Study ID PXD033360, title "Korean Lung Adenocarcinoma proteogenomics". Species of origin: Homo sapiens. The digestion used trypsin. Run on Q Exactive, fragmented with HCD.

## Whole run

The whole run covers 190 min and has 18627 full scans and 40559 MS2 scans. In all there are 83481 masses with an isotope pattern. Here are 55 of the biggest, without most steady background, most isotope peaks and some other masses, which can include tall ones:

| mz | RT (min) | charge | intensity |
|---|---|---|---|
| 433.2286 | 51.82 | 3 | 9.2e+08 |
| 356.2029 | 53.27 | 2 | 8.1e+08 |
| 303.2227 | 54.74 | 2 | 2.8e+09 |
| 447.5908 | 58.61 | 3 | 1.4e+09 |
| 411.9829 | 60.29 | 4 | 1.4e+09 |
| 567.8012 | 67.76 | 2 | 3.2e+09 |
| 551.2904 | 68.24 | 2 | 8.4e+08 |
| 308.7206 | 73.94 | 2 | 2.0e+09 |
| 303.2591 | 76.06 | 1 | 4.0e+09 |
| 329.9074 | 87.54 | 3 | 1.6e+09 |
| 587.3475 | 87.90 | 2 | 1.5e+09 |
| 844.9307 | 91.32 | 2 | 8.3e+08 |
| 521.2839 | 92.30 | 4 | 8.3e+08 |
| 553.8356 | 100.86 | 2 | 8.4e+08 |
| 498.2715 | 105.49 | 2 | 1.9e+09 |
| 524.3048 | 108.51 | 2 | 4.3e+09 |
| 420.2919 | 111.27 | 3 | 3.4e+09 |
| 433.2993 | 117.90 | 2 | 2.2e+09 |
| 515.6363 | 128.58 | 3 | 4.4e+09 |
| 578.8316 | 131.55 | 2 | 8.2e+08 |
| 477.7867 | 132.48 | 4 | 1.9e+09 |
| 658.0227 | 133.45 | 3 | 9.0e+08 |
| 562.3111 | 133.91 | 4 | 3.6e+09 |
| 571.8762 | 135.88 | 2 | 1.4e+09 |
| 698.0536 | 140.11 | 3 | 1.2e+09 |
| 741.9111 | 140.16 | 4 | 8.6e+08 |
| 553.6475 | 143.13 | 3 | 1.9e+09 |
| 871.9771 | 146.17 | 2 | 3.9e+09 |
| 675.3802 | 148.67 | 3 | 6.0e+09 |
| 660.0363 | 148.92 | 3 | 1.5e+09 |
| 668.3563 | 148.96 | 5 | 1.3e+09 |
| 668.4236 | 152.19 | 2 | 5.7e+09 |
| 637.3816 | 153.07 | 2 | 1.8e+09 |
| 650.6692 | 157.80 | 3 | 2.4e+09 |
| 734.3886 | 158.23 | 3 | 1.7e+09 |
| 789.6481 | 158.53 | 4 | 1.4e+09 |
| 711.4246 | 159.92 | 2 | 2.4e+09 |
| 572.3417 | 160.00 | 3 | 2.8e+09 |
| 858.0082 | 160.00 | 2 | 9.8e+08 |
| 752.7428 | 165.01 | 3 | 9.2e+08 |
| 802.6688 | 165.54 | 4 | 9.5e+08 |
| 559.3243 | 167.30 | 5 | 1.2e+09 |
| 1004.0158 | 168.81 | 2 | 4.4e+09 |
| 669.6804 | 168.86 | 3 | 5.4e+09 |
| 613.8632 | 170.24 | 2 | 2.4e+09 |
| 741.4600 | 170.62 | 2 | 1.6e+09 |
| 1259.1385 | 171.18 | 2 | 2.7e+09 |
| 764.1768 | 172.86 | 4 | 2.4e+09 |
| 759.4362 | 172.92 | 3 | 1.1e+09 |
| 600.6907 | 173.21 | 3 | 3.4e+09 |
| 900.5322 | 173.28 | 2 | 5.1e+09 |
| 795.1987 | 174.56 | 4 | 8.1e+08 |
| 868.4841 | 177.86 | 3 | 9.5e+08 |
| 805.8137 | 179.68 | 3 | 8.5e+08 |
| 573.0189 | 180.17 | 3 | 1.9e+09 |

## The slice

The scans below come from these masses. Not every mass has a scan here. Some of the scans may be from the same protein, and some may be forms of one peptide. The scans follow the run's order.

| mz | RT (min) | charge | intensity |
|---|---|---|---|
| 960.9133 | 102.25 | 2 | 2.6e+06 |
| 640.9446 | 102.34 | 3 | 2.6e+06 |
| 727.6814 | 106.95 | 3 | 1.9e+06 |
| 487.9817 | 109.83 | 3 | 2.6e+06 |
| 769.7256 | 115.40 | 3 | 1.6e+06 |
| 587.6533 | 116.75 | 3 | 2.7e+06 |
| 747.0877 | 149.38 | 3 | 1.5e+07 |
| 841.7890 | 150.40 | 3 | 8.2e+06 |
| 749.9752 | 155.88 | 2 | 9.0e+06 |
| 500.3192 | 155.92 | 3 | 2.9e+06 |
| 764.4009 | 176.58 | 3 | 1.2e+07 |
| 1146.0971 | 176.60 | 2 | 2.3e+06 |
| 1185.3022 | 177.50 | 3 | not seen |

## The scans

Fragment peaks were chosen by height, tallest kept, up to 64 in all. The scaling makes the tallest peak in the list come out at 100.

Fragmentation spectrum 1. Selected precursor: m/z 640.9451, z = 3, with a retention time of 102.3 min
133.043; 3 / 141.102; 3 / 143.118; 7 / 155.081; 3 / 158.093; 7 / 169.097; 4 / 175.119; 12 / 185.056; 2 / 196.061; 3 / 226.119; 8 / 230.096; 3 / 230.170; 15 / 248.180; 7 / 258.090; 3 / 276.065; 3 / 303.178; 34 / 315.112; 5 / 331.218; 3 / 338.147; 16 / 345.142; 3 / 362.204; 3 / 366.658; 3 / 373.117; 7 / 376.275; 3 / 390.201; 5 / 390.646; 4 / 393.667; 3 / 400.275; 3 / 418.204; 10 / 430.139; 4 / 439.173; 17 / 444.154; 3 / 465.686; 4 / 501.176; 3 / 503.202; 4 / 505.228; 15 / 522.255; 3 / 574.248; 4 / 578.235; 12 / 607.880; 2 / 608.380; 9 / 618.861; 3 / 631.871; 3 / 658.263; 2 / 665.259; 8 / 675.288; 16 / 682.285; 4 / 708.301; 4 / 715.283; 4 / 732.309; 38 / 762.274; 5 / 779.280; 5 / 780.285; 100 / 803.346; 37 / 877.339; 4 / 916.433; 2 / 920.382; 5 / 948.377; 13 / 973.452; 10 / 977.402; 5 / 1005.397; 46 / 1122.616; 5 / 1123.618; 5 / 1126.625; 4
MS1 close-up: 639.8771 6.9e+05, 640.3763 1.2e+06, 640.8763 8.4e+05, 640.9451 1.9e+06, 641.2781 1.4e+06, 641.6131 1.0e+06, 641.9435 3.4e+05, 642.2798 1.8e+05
Call: (tmt)-C(cam)DC(cam)DPAGIAGPC(cam)DAGR [almost certain, 99%]
From: Laminin subunit gamma-2 (LAMC2, Q13753)
Peaks accounted for:
133.043; 3 <immonium C(cam)> / 141.102; 3 <int. PA-CO> / 143.118; 7 <n/a> / 155.081; 3 <int. GP> / 158.093; 7 <y(1)-NH3+> / 169.097; 4 <int. PA> / 175.119; 12 <y(1)+> / 185.056; 2 <n/a> / 196.061; 3 <n/a> / 226.119; 8 <int. PAG> / 230.096; 3 <int. PC(cam)-CO> / 230.170; 15 <cleaved tag> / 248.180; 7 <n/a> / 258.090; 3 <int. PC(cam)> / 276.065; 3 <int. DC(cam)> / 303.178; 34 <y(3)+> / 315.112; 5 <int. GPC(cam)> / 331.218; 3 <n/a> / 338.147; 16 <y(6)++> / 345.142; 3 <n/a> / 362.204; 3 <a(1)+> / 366.658; 3 <y(7)++> / 373.117; 7 <int. C(cam)DP> / 376.275; 3 <n/a> / 390.201; 5 <b(1)+> / 390.646; 4 <n/a> / 393.667; 3 <y(8)-NH3++> / 400.275; 3 <n/a> / 418.204; 10 <y(4)+> / 430.139; 4 <int. GPC(cam)D> / 439.173; 17 <n/a> / 444.154; 3 <int. C(cam)DPA> / 465.686; 4 <n/a> / 501.176; 3 <int. PC(cam)DAG> / 503.202; 4 <n/a> / 505.228; 15 <b(2)+> / 522.255; 3 <n/a> / 574.248; 4 <n/a> / 578.235; 12 <y(5)+> / 607.880; 2 <n/a> / 608.380; 9 <n/a> / 618.861; 3 <n/a> / 631.871; 3 <n/a> / 658.263; 2 <y(6)-NH3+> / 665.259; 8 <b(3)+> / 675.288; 16 <y(6)+> / 682.285; 4 <n/a> / 708.301; 4 <n/a> / 715.283; 4 <y(7)-NH3+> / 732.309; 38 <y(7)+> / 762.274; 5 <b(4)-H2O+> / 779.280; 5 <n/a> / 780.285; 100 <b(4)+> / 803.346; 37 <y(8)+> / 877.339; 4 <b(5)+> / 916.433; 2 <y(9)+> / 920.382; 5 <a(6)+> / 948.377; 13 <b(6)+> / 973.452; 10 <y(10)+> / 977.402; 5 <a(7)+> / 1005.397; 46 <b(7)+> / 1122.616; 5 <n/a> / 1123.618; 5 <n/a> / 1126.625; 4 <n/a>

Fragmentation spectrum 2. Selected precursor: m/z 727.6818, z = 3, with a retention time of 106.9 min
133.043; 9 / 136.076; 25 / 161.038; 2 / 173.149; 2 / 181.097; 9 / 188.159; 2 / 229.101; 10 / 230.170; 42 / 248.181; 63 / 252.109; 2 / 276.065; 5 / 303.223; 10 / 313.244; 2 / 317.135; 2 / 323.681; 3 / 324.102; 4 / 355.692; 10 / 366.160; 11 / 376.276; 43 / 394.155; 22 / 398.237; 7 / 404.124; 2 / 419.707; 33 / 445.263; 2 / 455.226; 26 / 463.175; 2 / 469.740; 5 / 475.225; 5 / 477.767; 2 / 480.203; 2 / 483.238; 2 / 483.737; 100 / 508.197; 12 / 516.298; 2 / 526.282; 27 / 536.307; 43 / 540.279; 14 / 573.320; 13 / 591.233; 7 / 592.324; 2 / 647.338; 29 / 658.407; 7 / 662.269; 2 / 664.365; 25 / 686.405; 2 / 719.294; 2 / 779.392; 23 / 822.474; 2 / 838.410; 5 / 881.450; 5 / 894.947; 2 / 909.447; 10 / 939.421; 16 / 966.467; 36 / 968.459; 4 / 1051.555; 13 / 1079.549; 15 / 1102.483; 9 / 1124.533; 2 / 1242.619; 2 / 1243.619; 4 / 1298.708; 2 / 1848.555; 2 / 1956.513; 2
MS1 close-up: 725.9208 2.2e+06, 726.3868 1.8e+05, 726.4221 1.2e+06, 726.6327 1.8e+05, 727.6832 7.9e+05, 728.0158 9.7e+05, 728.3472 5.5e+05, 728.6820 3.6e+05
Call: (tmt)-C(cam)IHN(-nh3)TAGIYC(cam)DQC(cam)K(tmt) [more likely than not, 70%]
From: Laminin subunit gamma-2 (LAMC2, Q13753), if the peptide is right
Peaks accounted for:
133.043; 9 <immonium C(cam)> / 136.076; 25 <immonium Y> / 161.038; 2 <n/a> / 173.149; 2 <n/a> / 181.097; 9 <n/a> / 188.159; 2 <n/a> / 229.101; 10 <n/a> / 230.170; 42 <cleaved tag> / 248.181; 63 <n/a> / 252.109; 2 <n/a> / 276.065; 5 <int. C(cam)D> / 303.223; 10 <n/a> / 313.244; 2 <n/a> / 317.135; 2 <n/a> / 323.681; 3 <n/a> / 324.102; 4 <int. YC(cam)> / 355.692; 10 <n/a> / 366.160; 11 <n/a> / 376.276; 43 <y(1)+> / 394.155; 22 <n/a> / 398.237; 7 <n/a> / 404.124; 2 <int. C(cam)DQ> / 419.707; 33 <b(5)++> / 445.263; 2 <n/a> / 455.226; 26 <b(6)++> / 463.175; 2 <n/a> / 469.740; 5 <n/a> / 475.225; 5 <b(7)-NH3++> / 477.767; 2 <n/a> / 480.203; 2 <n/a> / 483.238; 2 <n/a> / 483.737; 100 <b(7)++> / 508.197; 12 <n/a> / 516.298; 2 <n/a> / 526.282; 27 <n/a> / 536.307; 43 <y(2)+> / 540.279; 14 <b(8)++> / 573.320; 13 <n/a> / 591.233; 7 <n/a> / 592.324; 2 <n/a> / 647.338; 29 <y(3)-NH3+> / 658.407; 7 <n/a> / 662.269; 2 <n/a> / 664.365; 25 <y(3)+> / 686.405; 2 <n/a> / 719.294; 2 <n/a> / 779.392; 23 <y(4)+> / 822.474; 2 <n/a> / 838.410; 5 <b(5)+> / 881.450; 5 <a(6)+> / 894.947; 2 <n/a> / 909.447; 10 <b(6)+> / 939.421; 16 <y(5)+> / 966.467; 36 <b(7)+> / 968.459; 4 <n/a> / 1051.555; 13 <a(8)+> / 1079.549; 15 <b(8)+> / 1102.483; 9 <y(6)+> / 1124.533; 2 <n/a> / 1242.619; 2 <b(9)+> / 1243.619; 4 <n/a> / 1298.708; 2 <n/a> / 1848.555; 2 <n/a> / 1956.513; 2 <n/a>

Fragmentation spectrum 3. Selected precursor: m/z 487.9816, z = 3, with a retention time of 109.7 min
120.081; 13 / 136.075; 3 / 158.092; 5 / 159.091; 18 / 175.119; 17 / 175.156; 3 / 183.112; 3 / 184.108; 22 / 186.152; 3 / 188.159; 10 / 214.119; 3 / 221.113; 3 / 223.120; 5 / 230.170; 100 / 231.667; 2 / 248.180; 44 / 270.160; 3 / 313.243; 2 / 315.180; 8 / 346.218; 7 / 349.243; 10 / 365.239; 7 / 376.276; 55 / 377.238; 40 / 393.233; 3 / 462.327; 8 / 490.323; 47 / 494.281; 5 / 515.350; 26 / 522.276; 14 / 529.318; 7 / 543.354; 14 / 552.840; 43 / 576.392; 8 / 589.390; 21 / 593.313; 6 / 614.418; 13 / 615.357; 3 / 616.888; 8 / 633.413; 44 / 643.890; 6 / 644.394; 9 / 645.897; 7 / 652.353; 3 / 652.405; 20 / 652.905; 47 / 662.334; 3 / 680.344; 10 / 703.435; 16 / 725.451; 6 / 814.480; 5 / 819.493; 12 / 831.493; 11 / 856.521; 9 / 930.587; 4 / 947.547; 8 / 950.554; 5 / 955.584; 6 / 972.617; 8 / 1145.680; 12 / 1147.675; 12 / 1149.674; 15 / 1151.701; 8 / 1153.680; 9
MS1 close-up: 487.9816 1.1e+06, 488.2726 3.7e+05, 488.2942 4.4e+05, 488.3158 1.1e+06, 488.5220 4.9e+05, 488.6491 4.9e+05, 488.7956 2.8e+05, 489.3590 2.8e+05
Call: (tmt)-FIVNQVRK(tmt) [almost certain, 99%]
From: Rho GTPase-activating protein 18 (ARHGAP18, Q8N392)
Peaks accounted for:
120.081; 13 <immonium F> / 136.075; 3 <n/a> / 158.092; 5 <n/a> / 159.091; 18 <n/a> / 175.119; 17 <n/a> / 175.156; 3 <n/a> / 183.112; 3 <n/a> / 184.108; 22 <n/a> / 186.152; 3 <n/a> / 188.159; 10 <n/a> / 214.119; 3 <n/a> / 221.113; 3 <n/a> / 223.120; 5 <n/a> / 230.170; 100 <cleaved tag> / 231.667; 2 <n/a> / 248.180; 44 <n/a> / 270.160; 3 <n/a> / 313.243; 2 <n/a> / 315.180; 8 <n/a> / 346.218; 7 <n/a> / 349.243; 10 <a(1)+> / 365.239; 7 <n/a> / 376.276; 55 <y(1)+> / 377.238; 40 <b(1)+> / 393.233; 3 <n/a> / 462.327; 8 <a(2)+> / 490.323; 47 <b(2)+> / 494.281; 5 <n/a> / 515.350; 26 <y(2)-NH3+> / 522.276; 14 <n/a> / 529.318; 7 <n/a> / 543.354; 14 <y(7)++> / 552.840; 43 <n/a> / 576.392; 8 <n/a> / 589.390; 21 <b(3)+> / 593.313; 6 <n/a> / 614.418; 13 <y(3)-NH3+> / 615.357; 3 <n/a> / 616.888; 8 <n/a> / 633.413; 44 <n/a> / 643.890; 6 <n/a> / 644.394; 9 <n/a> / 645.897; 7 <n/a> / 652.353; 3 <n/a> / 652.405; 20 <n/a> / 652.905; 47 <n/a> / 662.334; 3 <n/a> / 680.344; 10 <n/a> / 703.435; 16 <b(4)+> / 725.451; 6 <n/a> / 814.480; 5 <n/a> / 819.493; 12 <n/a> / 831.493; 11 <b(5)+> / 856.521; 9 <y(5)-NH3+> / 930.587; 4 <n/a> / 947.547; 8 <n/a> / 950.554; 5 <n/a> / 955.584; 6 <y(6)-NH3+> / 972.617; 8 <y(6)+> / 1145.680; 12 <n/a> / 1147.675; 12 <n/a> / 1149.674; 15 <n/a> / 1151.701; 8 <n/a> / 1153.680; 9 <n/a>

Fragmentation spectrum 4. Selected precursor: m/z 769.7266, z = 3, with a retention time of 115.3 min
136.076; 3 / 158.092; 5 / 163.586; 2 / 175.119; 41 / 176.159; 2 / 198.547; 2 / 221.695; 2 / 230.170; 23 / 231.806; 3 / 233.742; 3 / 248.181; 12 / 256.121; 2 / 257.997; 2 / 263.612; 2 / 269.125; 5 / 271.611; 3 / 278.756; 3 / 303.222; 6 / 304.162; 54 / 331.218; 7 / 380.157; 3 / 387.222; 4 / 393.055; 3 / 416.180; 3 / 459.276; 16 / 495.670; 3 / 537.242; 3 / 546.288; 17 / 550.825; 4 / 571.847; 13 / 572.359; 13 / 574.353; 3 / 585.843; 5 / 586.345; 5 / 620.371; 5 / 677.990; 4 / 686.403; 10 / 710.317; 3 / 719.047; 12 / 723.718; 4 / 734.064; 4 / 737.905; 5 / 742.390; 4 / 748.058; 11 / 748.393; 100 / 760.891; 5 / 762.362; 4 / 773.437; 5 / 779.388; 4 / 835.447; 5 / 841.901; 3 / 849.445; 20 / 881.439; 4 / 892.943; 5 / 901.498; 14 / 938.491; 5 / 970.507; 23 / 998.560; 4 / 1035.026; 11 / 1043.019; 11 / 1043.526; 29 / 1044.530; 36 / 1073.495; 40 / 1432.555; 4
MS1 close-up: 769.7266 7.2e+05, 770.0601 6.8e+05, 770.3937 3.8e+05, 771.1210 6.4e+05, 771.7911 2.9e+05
Call: (tmt)-TQINSQLRPM(ox)MSELEER [about even, 60%]; or (tmt)-TQINSQLRPMM(ox)SELEER [about even, 40%]
Same sequence; the site is what is uncertain.
From: Laminin subunit gamma-2 (LAMC2, Q13753)
Fragments explained for the first candidate:
136.076; 3 <n/a> / 158.092; 5 <y(1)-NH3+> / 163.586; 2 <n/a> / 175.119; 41 <y(1)+> / 176.159; 2 <n/a> / 198.547; 2 <n/a> / 221.695; 2 <n/a> / 230.170; 23 <cleaved tag> / 231.806; 3 <n/a> / 233.742; 3 <n/a> / 248.181; 12 <n/a> / 256.121; 2 <n/a> / 257.997; 2 <n/a> / 263.612; 2 <n/a> / 269.125; 5 <n/a> / 271.611; 3 <n/a> / 278.756; 3 <n/a> / 303.222; 6 <a(1)+> / 304.162; 54 <y(2)+> / 331.218; 7 <b(1)+> / 380.157; 3 <n/a> / 387.222; 4 <n/a> / 393.055; 3 <n/a> / 416.180; 3 <y(3)-NH3+> / 459.276; 16 <b(2)+> / 495.670; 3 <n/a> / 537.242; 3 <n/a> / 546.288; 17 <y(4)+> / 550.825; 4 <n/a> / 571.847; 13 <n/a> / 572.359; 13 <b(3)+> / 574.353; 3 <n/a> / 585.843; 5 <b(8)++> / 586.345; 5 <b(8)++ isotope> / 620.371; 5 <n/a> / 677.990; 4 <n/a> / 686.403; 10 <b(4)+> / 710.317; 3 <n/a> / 719.047; 12 <n/a> / 723.718; 4 <n/a> / 734.064; 4 <n/a> / 737.905; 5 <n/a> / 742.390; 4 <n/a> / 748.058; 11 <n/a> / 748.393; 100 <p-CH4SO+++> / 760.891; 5 <n/a> / 762.362; 4 <y(6)+> / 773.437; 5 <b(5)+> / 779.388; 4 <n/a> / 835.447; 5 <n/a> / 841.901; 3 <n/a> / 849.445; 20 <n/a> / 881.439; 4 <b(13)++> / 892.943; 5 <n/a> / 901.498; 14 <b(6)+> / 938.491; 5 <n/a> / 970.507; 23 <n/a> / 998.560; 4 <n/a> / 1035.026; 11 <n/a> / 1043.019; 11 <n/a> / 1043.526; 29 <n/a> / 1044.530; 36 <n/a> / 1073.495; 40 <y(9)-CH4SO+> / 1432.555; 4 <n/a>

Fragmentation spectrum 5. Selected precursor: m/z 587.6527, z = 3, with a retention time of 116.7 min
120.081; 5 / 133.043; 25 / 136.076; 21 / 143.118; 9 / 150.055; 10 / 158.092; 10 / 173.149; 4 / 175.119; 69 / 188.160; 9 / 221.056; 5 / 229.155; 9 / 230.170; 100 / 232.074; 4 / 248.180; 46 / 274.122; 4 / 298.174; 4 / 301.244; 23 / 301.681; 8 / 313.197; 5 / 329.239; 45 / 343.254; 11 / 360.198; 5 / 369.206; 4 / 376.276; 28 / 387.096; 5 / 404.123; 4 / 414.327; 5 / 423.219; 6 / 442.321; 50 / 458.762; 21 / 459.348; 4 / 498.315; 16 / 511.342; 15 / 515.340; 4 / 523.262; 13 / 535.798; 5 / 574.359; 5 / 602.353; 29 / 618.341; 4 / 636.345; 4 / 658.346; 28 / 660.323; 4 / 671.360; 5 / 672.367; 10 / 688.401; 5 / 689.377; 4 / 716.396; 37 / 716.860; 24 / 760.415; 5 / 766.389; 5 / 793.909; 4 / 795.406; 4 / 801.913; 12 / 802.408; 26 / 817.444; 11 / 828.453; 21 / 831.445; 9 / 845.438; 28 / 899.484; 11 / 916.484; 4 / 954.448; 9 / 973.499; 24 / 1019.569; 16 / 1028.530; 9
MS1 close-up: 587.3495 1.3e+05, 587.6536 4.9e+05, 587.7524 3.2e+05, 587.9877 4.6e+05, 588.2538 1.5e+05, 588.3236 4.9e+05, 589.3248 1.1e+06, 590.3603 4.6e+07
Call: (tmt)-VLC(cam)NEAGLC(cam)ALRR [almost certain, 99%]
From: ATPase family gene 2 protein homolog A (AFG2A, Q8NB90)
Peaks accounted for:
120.081; 5 <n/a> / 133.043; 25 <immonium C(cam)> / 136.076; 21 <n/a> / 143.118; 9 <n/a> / 150.055; 10 <n/a> / 158.092; 10 <y(1)-NH3+> / 173.149; 4 <n/a> / 175.119; 69 <y(1)+> / 188.160; 9 <n/a> / 221.056; 5 <n/a> / 229.155; 9 <n/a> / 230.170; 100 <cleaved tag> / 232.074; 4 <int. C(cam)A> / 248.180; 46 <n/a> / 274.122; 4 <int. LC(cam)> / 298.174; 4 <n/a> / 301.244; 23 <a(1)+> / 301.681; 8 <n/a> / 313.197; 5 <n/a> / 329.239; 45 <b(1)+> / 343.254; 11 <n/a> / 360.198; 5 <n/a> / 369.206; 4 <n/a> / 376.276; 28 <n/a> / 387.096; 5 <n/a> / 404.123; 4 <int. C(cam)NE> / 414.327; 5 <a(2)+> / 423.219; 6 <n/a> / 442.321; 50 <b(2)+> / 458.762; 21 <y(8)++> / 459.348; 4 <n/a> / 498.315; 16 <y(4)-NH3+> / 511.342; 15 <n/a> / 515.340; 4 <y(4)+> / 523.262; 13 <n/a> / 535.798; 5 <n/a> / 574.359; 5 <a(3)+> / 602.353; 29 <b(3)+> / 618.341; 4 <n/a> / 636.345; 4 <n/a> / 658.346; 28 <y(5)-NH3+> / 660.323; 4 <y(11)++> / 671.360; 5 <n/a> / 672.367; 10 <n/a> / 688.401; 5 <a(4)+> / 689.377; 4 <n/a> / 716.396; 37 <b(4)+> / 716.860; 24 <y(12)++> / 760.415; 5 <n/a> / 766.389; 5 <n/a> / 793.909; 4 <n/a> / 795.406; 4 <n/a> / 801.913; 12 <n/a> / 802.408; 26 <n/a> / 817.444; 11 <a(5)+> / 828.453; 21 <y(7)-NH3+> / 831.445; 9 <n/a> / 845.438; 28 <b(5)+> / 899.484; 11 <y(8)-NH3+> / 916.484; 4 <b(6)+> / 954.448; 9 <n/a> / 973.499; 24 <b(7)+> / 1019.569; 16 <n/a> / 1028.530; 9 <y(9)-NH3+>

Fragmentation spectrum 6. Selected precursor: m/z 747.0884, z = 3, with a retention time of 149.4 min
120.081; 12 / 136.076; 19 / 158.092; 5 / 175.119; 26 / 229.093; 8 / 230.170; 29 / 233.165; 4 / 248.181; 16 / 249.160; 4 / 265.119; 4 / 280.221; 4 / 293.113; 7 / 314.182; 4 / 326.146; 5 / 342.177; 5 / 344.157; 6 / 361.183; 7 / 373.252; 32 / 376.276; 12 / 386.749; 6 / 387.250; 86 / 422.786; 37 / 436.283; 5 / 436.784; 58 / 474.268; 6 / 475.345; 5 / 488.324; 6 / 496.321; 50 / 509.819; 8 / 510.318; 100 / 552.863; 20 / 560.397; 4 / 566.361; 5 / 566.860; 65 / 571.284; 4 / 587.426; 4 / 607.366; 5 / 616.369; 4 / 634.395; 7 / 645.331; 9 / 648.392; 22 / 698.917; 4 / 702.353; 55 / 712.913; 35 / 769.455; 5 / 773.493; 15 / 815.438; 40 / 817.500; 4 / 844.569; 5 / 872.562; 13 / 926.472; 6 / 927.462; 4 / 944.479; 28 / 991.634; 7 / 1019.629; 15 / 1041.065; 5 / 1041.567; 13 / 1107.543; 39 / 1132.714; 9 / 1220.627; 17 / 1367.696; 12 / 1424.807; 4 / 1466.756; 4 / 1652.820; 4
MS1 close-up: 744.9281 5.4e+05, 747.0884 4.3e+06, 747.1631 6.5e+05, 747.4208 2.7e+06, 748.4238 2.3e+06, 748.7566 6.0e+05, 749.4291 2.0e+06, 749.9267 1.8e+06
Call: (tmt)-K(tmt)GEVFLYEIGGNIGER [almost certain, 99%]
From: Rho GTPase-activating protein 18 (ARHGAP18, Q8N392)
Peaks accounted for:
120.081; 12 <immonium F> / 136.076; 19 <immonium Y> / 158.092; 5 <y(1)-NH3+> / 175.119; 26 <y(1)+> / 229.093; 8 <int. GGN> / 230.170; 29 <cleaved tag> / 233.165; 4 <n/a> / 248.181; 16 <n/a> / 249.160; 4 <n/a> / 265.119; 4 <int. YE-CO> / 280.221; 4 <n/a> / 293.113; 7 <int. YE> / 314.182; 4 <n/a> / 326.146; 5 <n/a> / 342.177; 5 <int. IGGN> / 344.157; 6 <y(3)-NH3+> / 361.183; 7 <y(3)+> / 373.252; 32 <n/a> / 376.276; 12 <n/a> / 386.749; 6 <n/a> / 387.250; 86 <b(3)++> / 422.786; 37 <n/a> / 436.283; 5 <n/a> / 436.784; 58 <b(4)++> / 474.268; 6 <y(4)+> / 475.345; 5 <n/a> / 488.324; 6 <n/a> / 496.321; 50 <n/a> / 509.819; 8 <n/a> / 510.318; 100 <b(5)++> / 552.863; 20 <n/a> / 560.397; 4 <n/a> / 566.361; 5 <n/a> / 566.860; 65 <b(6)++> / 571.284; 4 <y(5)-NH3+> / 587.426; 4 <b(1)+> / 607.366; 5 <n/a> / 616.369; 4 <n/a> / 634.395; 7 <n/a> / 645.331; 9 <y(6)+> / 648.392; 22 <b(7)++> / 698.917; 4 <n/a> / 702.353; 55 <y(7)+> / 712.913; 35 <b(8)++> / 769.455; 5 <b(9)++> / 773.493; 15 <b(3)+> / 815.438; 40 <y(8)+> / 817.500; 4 <n/a> / 844.569; 5 <a(4)+> / 872.562; 13 <b(4)+> / 926.472; 6 <y(9)-H2O+> / 927.462; 4 <n/a> / 944.479; 28 <y(9)+> / 991.634; 7 <a(5)+> / 1019.629; 15 <b(5)+> / 1041.065; 5 <n/a> / 1041.567; 13 <n/a> / 1107.543; 39 <y(10)+> / 1132.714; 9 <b(6)+> / 1220.627; 17 <y(11)+> / 1367.696; 12 <y(12)+> / 1424.807; 4 <b(8)+> / 1466.756; 4 <y(13)+> / 1652.820; 4 <y(15)+>

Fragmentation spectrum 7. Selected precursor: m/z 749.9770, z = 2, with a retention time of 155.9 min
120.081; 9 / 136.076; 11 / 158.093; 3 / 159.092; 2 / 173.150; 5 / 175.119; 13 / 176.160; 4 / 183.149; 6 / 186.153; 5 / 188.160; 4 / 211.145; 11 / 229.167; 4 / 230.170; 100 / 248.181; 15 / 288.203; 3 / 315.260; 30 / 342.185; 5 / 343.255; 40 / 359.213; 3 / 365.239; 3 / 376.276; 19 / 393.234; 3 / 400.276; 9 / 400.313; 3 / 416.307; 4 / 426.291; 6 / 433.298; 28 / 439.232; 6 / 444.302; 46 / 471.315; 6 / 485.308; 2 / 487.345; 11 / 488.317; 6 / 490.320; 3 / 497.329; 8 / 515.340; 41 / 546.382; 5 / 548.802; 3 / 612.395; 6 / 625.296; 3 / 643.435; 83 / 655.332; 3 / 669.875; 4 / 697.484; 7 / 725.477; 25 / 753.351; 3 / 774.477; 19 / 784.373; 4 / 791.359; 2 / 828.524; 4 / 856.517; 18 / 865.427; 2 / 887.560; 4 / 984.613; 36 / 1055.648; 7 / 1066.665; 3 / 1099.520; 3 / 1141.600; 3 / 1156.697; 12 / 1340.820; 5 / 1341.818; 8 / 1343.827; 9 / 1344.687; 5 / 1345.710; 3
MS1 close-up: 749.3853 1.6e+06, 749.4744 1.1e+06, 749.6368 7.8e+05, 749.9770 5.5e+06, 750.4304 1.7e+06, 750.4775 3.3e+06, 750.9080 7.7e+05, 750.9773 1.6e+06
Call: (tmt)-ITAPLMPLGK(tmt) [almost certain, 99%]
From: Laminin subunit gamma-2 (LAMC2, Q13753)
Peaks accounted for:
120.081; 9 <n/a> / 136.076; 11 <n/a> / 158.093; 3 <n/a> / 159.092; 2 <n/a> / 173.150; 5 <n/a> / 175.119; 13 <n/a> / 176.160; 4 <n/a> / 183.149; 6 <int. PL-CO> / 186.153; 5 <n/a> / 188.160; 4 <n/a> / 211.145; 11 <int. PL> / 229.167; 4 <n/a> / 230.170; 100 <cleaved tag> / 248.181; 15 <n/a> / 288.203; 3 <n/a> / 315.260; 30 <a(1)+> / 342.185; 5 <int. PLM> / 343.255; 40 <b(1)+> / 359.213; 3 <n/a> / 365.239; 3 <n/a> / 376.276; 19 <y(1)+> / 393.234; 3 <n/a> / 400.276; 9 <n/a> / 400.313; 3 <n/a> / 416.307; 4 <a(2)+> / 426.291; 6 <b(2)-H2O+> / 433.298; 28 <y(2)+> / 439.232; 6 <n/a> / 444.302; 46 <b(2)+> / 471.315; 6 <n/a> / 485.308; 2 <n/a> / 487.345; 11 <a(3)+> / 488.317; 6 <n/a> / 490.320; 3 <n/a> / 497.329; 8 <b(3)-H2O+> / 515.340; 41 <b(3)+> / 546.382; 5 <y(3)+> / 548.802; 3 <n/a> / 612.395; 6 <b(4)+> / 625.296; 3 <n/a> / 643.435; 83 <y(4)+> / 655.332; 3 <n/a> / 669.875; 4 <n/a> / 697.484; 7 <a(5)+> / 725.477; 25 <b(5)+> / 753.351; 3 <n/a> / 774.477; 19 <y(5)+> / 784.373; 4 <n/a> / 791.359; 2 <n/a> / 828.524; 4 <a(6)+> / 856.517; 18 <b(6)+> / 865.427; 2 <n/a> / 887.560; 4 <y(6)+> / 984.613; 36 <y(7)+> / 1055.648; 7 <y(8)+> / 1066.665; 3 <n/a> / 1099.520; 3 <n/a> / 1141.600; 3 <n/a> / 1156.697; 12 <y(9)+> / 1340.820; 5 <n/a> / 1341.818; 8 <n/a> / 1343.827; 9 <n/a> / 1344.687; 5 <n/a> / 1345.710; 3 <n/a>

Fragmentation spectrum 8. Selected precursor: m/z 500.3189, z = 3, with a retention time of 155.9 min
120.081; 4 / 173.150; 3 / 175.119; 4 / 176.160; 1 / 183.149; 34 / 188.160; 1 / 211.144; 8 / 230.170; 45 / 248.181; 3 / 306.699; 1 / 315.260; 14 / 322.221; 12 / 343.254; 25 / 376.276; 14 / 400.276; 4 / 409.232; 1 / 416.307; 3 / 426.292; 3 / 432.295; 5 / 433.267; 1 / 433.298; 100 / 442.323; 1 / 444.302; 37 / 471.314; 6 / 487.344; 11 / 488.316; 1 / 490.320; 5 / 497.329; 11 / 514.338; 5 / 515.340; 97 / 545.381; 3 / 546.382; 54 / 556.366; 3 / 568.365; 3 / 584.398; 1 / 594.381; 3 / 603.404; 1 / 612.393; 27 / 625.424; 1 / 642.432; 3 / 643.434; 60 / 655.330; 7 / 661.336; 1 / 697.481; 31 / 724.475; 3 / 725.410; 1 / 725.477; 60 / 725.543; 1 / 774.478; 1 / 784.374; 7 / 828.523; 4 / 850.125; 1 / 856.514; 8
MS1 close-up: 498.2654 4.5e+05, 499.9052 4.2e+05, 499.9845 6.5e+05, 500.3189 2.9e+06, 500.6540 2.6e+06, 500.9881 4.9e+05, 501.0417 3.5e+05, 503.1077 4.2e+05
The same neutral mass as scan 7, in a different charge state and at about the same time. Recurring here: that scan's b(4)+, b(5)+, b(6)+, y(1)+, y(2)+, y(3)+, y(4)+ and y(5)+.
Call: (tmt)-ITAPLMPLGK(tmt) [almost certain, 99%]
From: Laminin subunit gamma-2 (LAMC2, Q13753)
Peaks accounted for:
120.081; 4 <n/a> / 173.150; 3 <n/a> / 175.119; 4 <n/a> / 176.160; 1 <n/a> / 183.149; 34 <int. PL-CO> / 188.160; 1 <n/a> / 211.144; 8 <int. PL> / 230.170; 45 <cleaved tag> / 248.181; 3 <n/a> / 306.699; 1 <n/a> / 315.260; 14 <a(1)+> / 322.221; 12 <y(4)++> / 343.254; 25 <b(1)+> / 376.276; 14 <y(1)+> / 400.276; 4 <n/a> / 409.232; 1 <n/a> / 416.307; 3 <a(2)+> / 426.292; 3 <b(2)-H2O+> / 432.295; 5 <n/a> / 433.267; 1 <n/a> / 433.298; 100 <y(2)+> / 442.323; 1 <n/a> / 444.302; 37 <b(2)+> / 471.314; 6 <n/a> / 487.344; 11 <a(3)+> / 488.316; 1 <n/a> / 490.320; 5 <n/a> / 497.329; 11 <b(3)-H2O+> / 514.338; 5 <n/a> / 515.340; 97 <b(3)+> / 545.381; 3 <n/a> / 546.382; 54 <y(3)+> / 556.366; 3 <n/a> / 568.365; 3 <n/a> / 584.398; 1 <a(4)+> / 594.381; 3 <b(4)-H2O+> / 603.404; 1 <n/a> / 612.393; 27 <b(4)+> / 625.424; 1 <y(4)-H2O+> / 642.432; 3 <n/a> / 643.434; 60 <y(4)+> / 655.330; 7 <n/a> / 661.336; 1 <n/a> / 697.481; 31 <a(5)+> / 724.475; 3 <n/a> / 725.410; 1 <n/a> / 725.477; 60 <b(5)+> / 725.543; 1 <n/a> / 774.478; 1 <y(5)+> / 784.374; 7 <n/a> / 828.523; 4 <a(6)+> / 850.125; 1 <n/a> / 856.514; 8 <b(6)+>

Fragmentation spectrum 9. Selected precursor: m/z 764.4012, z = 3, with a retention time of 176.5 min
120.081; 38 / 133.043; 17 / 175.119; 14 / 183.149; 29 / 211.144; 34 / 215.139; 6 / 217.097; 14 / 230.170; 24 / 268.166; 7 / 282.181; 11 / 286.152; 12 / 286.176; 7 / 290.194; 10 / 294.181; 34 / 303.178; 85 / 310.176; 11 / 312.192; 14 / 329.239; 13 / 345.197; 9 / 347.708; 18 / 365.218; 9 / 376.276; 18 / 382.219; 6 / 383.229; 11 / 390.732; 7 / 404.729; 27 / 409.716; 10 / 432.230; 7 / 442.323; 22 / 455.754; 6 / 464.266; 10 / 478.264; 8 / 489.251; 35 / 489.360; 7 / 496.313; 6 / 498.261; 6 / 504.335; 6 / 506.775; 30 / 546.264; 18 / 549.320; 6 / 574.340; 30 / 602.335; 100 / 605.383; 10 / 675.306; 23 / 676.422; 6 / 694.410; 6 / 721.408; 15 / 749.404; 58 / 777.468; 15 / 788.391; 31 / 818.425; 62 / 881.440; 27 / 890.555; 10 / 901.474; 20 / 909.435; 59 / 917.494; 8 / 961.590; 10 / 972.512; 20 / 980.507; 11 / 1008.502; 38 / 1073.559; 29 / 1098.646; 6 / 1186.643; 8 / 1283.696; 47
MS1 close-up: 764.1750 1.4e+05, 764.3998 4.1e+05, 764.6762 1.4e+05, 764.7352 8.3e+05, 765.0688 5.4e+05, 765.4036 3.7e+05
Call: (tmt)-DSGLFC(cam)VPLTALLEQDQR [almost certain, 99%]
From: Rho GTPase-activating protein 18 (ARHGAP18, Q8N392)
Peaks accounted for:
120.081; 38 <immonium F> / 133.043; 17 <immonium C(cam)> / 175.119; 14 <y(1)+> / 183.149; 29 <int. PL-CO> / 211.144; 34 <int. PL> / 215.139; 6 <int. LT> / 217.097; 14 <n/a> / 230.170; 24 <cleaved tag> / 268.166; 7 <int. LTA-H2O> / 282.181; 11 <n/a> / 286.152; 12 <y(2)-NH3+> / 286.176; 7 <int. LTA> / 290.194; 10 <n/a> / 294.181; 34 <int. PLT-H2O> / 303.178; 85 <y(2)+> / 310.176; 11 <n/a> / 312.192; 14 <int. PLT> / 329.239; 13 <n/a> / 345.197; 9 <b(1)+> / 347.708; 18 <n/a> / 365.218; 9 <n/a> / 376.276; 18 <n/a> / 382.219; 6 <n/a> / 383.229; 11 <int. PLTA> / 390.732; 7 <n/a> / 404.729; 27 <n/a> / 409.716; 10 <n/a> / 432.230; 7 <b(2)+> / 442.323; 22 <n/a> / 455.754; 6 <n/a> / 464.266; 10 <n/a> / 478.264; 8 <n/a> / 489.251; 35 <b(3)+> / 489.360; 7 <n/a> / 496.313; 6 <int. PLTAL> / 498.261; 6 <n/a> / 504.335; 6 <n/a> / 506.775; 30 <n/a> / 546.264; 18 <y(4)+> / 549.320; 6 <n/a> / 574.340; 30 <a(4)+> / 602.335; 100 <b(4)+> / 605.383; 10 <n/a> / 675.306; 23 <y(5)+> / 676.422; 6 <n/a> / 694.410; 6 <n/a> / 721.408; 15 <a(5)+> / 749.404; 58 <b(5)+> / 777.468; 15 <n/a> / 788.391; 31 <y(6)+> / 818.425; 62 <n/a> / 881.440; 27 <a(6)+> / 890.555; 10 <n/a> / 901.474; 20 <y(7)+> / 909.435; 59 <b(6)+> / 917.494; 8 <n/a> / 961.590; 10 <n/a> / 972.512; 20 <y(8)+> / 980.507; 11 <a(7)+> / 1008.502; 38 <b(7)+> / 1073.559; 29 <y(9)+> / 1098.646; 6 <n/a> / 1186.643; 8 <y(10)+> / 1283.696; 47 <y(11)+>
Apparently also in the isolation window: (tmt)-VIHDNFGIVEGLMTTVHAITATQK(tmt) [z=4] - y(1)+ 376.276, b(2)+ 442.323, y(2)+ 504.335, y(3)+ 605.383, y(4)+ 676.422, b(4)+ 694.410, y(5)+ 777.468, y(6)+ 890.555, y(7)+ 961.590, y(8)+ 1098.646

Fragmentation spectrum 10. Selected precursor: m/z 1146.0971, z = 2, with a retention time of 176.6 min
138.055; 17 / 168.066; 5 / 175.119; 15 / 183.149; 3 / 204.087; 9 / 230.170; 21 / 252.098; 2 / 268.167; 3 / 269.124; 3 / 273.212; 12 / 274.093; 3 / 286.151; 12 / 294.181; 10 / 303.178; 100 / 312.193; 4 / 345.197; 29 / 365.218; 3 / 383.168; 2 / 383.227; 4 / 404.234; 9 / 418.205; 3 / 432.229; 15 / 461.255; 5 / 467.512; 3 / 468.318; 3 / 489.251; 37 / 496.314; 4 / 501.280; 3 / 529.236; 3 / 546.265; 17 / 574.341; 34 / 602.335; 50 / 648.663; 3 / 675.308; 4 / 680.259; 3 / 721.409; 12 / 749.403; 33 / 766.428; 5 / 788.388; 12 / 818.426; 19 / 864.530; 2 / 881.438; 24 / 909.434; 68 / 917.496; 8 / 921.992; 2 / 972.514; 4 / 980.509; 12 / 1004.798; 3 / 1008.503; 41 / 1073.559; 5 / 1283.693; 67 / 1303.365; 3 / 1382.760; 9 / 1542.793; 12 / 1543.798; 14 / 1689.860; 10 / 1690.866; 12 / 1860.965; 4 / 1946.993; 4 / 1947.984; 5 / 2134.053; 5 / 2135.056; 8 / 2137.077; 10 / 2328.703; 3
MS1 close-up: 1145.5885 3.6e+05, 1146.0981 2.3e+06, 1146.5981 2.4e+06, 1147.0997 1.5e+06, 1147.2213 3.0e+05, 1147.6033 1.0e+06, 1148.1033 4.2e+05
Same neutral mass as scan 9, at another charge and at about the same time. Shared peaks include scan 9's y(1)+, y(2)+, y(4)+, y(5)+, y(6)+, y(8)+, y(9)+ and y(11)+.
Call: (tmt)-DSGLFC(cam)VPLTALLEQDQR [almost certain, 99%]
From: Rho GTPase-activating protein 18 (ARHGAP18, Q8N392)
Peaks accounted for:
138.055; 17 <n/a> / 168.066; 5 <n/a> / 175.119; 15 <y(1)+> / 183.149; 3 <n/a> / 204.087; 9 <n/a> / 230.170; 21 <cleaved tag> / 252.098; 2 <n/a> / 268.167; 3 <n/a> / 269.124; 3 <n/a> / 273.212; 12 <n/a> / 274.093; 3 <n/a> / 286.151; 12 <y(2)-NH3+> / 294.181; 10 <int. PLT-H2O> / 303.178; 100 <y(2)+> / 312.193; 4 <int. PLT> / 345.197; 29 <b(1)+> / 365.218; 3 <n/a> / 383.168; 2 <n/a> / 383.227; 4 <int. PLTA> / 404.234; 9 <a(2)+> / 418.205; 3 <y(3)+> / 432.229; 15 <b(2)+> / 461.255; 5 <a(3)+> / 467.512; 3 <n/a> / 468.318; 3 <n/a> / 489.251; 37 <b(3)+> / 496.314; 4 <int. PLTAL> / 501.280; 3 <n/a> / 529.236; 3 <y(4)-NH3+> / 546.265; 17 <y(4)+> / 574.341; 34 <a(4)+> / 602.335; 50 <b(4)+> / 648.663; 3 <n/a> / 675.308; 4 <y(5)+> / 680.259; 3 <n/a> / 721.409; 12 <a(5)+> / 749.403; 33 <b(5)+> / 766.428; 5 <n/a> / 788.388; 12 <y(6)+> / 818.426; 19 <n/a> / 864.530; 2 <n/a> / 881.438; 24 <a(6)+> / 909.434; 68 <b(6)+> / 917.496; 8 <n/a> / 921.992; 2 <n/a> / 972.514; 4 <y(8)+> / 980.509; 12 <a(7)+> / 1004.798; 3 <n/a> / 1008.503; 41 <b(7)+> / 1073.559; 5 <y(9)+> / 1283.693; 67 <y(11)+> / 1303.365; 3 <n/a> / 1382.760; 9 <y(12)+> / 1542.793; 12 <y(13)+> / 1543.798; 14 <y(13)+ isotope> / 1689.860; 10 <y(14)+> / 1690.866; 12 <y(14)+ isotope> / 1860.965; 4 <n/a> / 1946.993; 4 <y(17)+> / 1947.984; 5 <y(17)+ isotope> / 2134.053; 5 <n/a> / 2135.056; 8 <n/a> / 2137.077; 10 <n/a> / 2328.703; 3 <n/a>

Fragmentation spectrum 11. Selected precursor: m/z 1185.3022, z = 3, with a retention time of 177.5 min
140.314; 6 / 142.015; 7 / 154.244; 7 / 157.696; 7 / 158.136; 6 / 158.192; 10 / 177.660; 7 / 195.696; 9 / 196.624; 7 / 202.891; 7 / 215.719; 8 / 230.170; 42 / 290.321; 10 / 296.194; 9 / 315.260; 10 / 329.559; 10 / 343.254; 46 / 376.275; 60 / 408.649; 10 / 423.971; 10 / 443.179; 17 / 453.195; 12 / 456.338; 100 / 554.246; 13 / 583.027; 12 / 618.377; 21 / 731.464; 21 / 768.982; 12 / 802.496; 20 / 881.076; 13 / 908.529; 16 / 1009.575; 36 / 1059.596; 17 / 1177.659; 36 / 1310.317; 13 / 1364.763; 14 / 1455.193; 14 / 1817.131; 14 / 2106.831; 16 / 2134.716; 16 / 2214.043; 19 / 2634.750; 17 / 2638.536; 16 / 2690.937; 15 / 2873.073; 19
Call: (tmt)-LIPPEETPAPETDINLEVSFAEQALNQK(tmt) isolated at M+2 [highly likely, 85%]
From: Rho GTPase-activating protein 18 (ARHGAP18, Q8N392)
Peaks accounted for:
140.314; 6 <n/a> / 142.015; 7 <n/a> / 154.244; 7 <n/a> / 157.696; 7 <n/a> / 158.136; 6 <n/a> / 158.192; 10 <n/a> / 177.660; 7 <n/a> / 195.696; 9 <n/a> / 196.624; 7 <n/a> / 202.891; 7 <n/a> / 215.719; 8 <n/a> / 230.170; 42 <cleaved tag> / 290.321; 10 <n/a> / 296.194; 9 <n/a> / 315.260; 10 <a(1)+> / 329.559; 10 <n/a> / 343.254; 46 <b(1)+> / 376.275; 60 <y(1)+> / 408.649; 10 <n/a> / 423.971; 10 <n/a> / 443.179; 17 <int. PETD> / 453.195; 12 <int. PPEE> / 456.338; 100 <b(2)+> / 554.246; 13 <int. PPEET> / 583.027; 12 <n/a> / 618.377; 21 <y(3)+> / 731.464; 21 <y(4)+> / 768.982; 12 <n/a> / 802.496; 20 <y(5)+> / 881.076; 13 <n/a> / 908.529; 16 <b(6)+> / 1009.575; 36 <b(7)+> / 1059.596; 17 <y(7)+> / 1177.659; 36 <b(9)+> / 1310.317; 13 <n/a> / 1364.763; 14 <n/a> / 1455.193; 14 <n/a> / 1817.131; 14 <n/a> / 2106.831; 16 <n/a> / 2134.716; 16 <n/a> / 2214.043; 19 <n/a> / 2634.750; 17 <n/a> / 2638.536; 16 <n/a> / 2690.937; 15 <n/a> / 2873.073; 19 <n/a>

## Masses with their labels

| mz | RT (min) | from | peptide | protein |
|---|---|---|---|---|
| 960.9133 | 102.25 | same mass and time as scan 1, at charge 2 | (tmt)-C(cam)DC(cam)DPAGIAGPC(cam)DAGR | LAMC2 |
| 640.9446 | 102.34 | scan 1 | (tmt)-C(cam)DC(cam)DPAGIAGPC(cam)DAGR | LAMC2 |
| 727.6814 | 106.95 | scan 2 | (tmt)-C(cam)IHN(-nh3)TAGIYC(cam)DQC(cam)K(tmt) (uncertain) | LAMC2, if the peptide is right |
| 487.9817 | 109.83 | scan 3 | (tmt)-FIVNQVRK(tmt) | ARHGAP18 |
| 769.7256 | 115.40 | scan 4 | (tmt)-TQINSQLRPM(ox)MSELEER (site uncertain) | LAMC2 |
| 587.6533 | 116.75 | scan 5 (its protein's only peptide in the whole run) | (tmt)-VLC(cam)NEAGLC(cam)ALRR | AFG2A (rests on one peptide) |
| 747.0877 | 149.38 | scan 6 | (tmt)-K(tmt)GEVFLYEIGGNIGER | ARHGAP18 |
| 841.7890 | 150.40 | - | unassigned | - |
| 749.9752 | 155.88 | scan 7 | (tmt)-ITAPLMPLGK(tmt) | LAMC2 |
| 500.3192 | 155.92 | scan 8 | (tmt)-ITAPLMPLGK(tmt) | LAMC2 |
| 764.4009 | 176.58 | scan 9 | (tmt)-DSGLFC(cam)VPLTALLEQDQR | ARHGAP18 |
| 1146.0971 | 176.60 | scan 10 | (tmt)-DSGLFC(cam)VPLTALLEQDQR | ARHGAP18 |
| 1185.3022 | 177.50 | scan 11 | (tmt)-LIPPEETPAPETDINLEVSFAEQALNQK(tmt) isolated at M+2 | ARHGAP18 |

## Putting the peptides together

- Scans 1, 4, 7 and 8: 3 peptides of Laminin subunit gamma-2 (LAMC2, Q13753). These scans cover residues 139-154, 296-305 and 1132-1148 of its 1193 residues. Scan 2 may belong here too.
- Scans 3, 6, 9, 10 and 11: 4 peptides of Rho GTPase-activating protein 18 (ARHGAP18, Q8N392). These scans cover residues 217-244, 318-335, 528-535 and 621-636 of its 663 residues.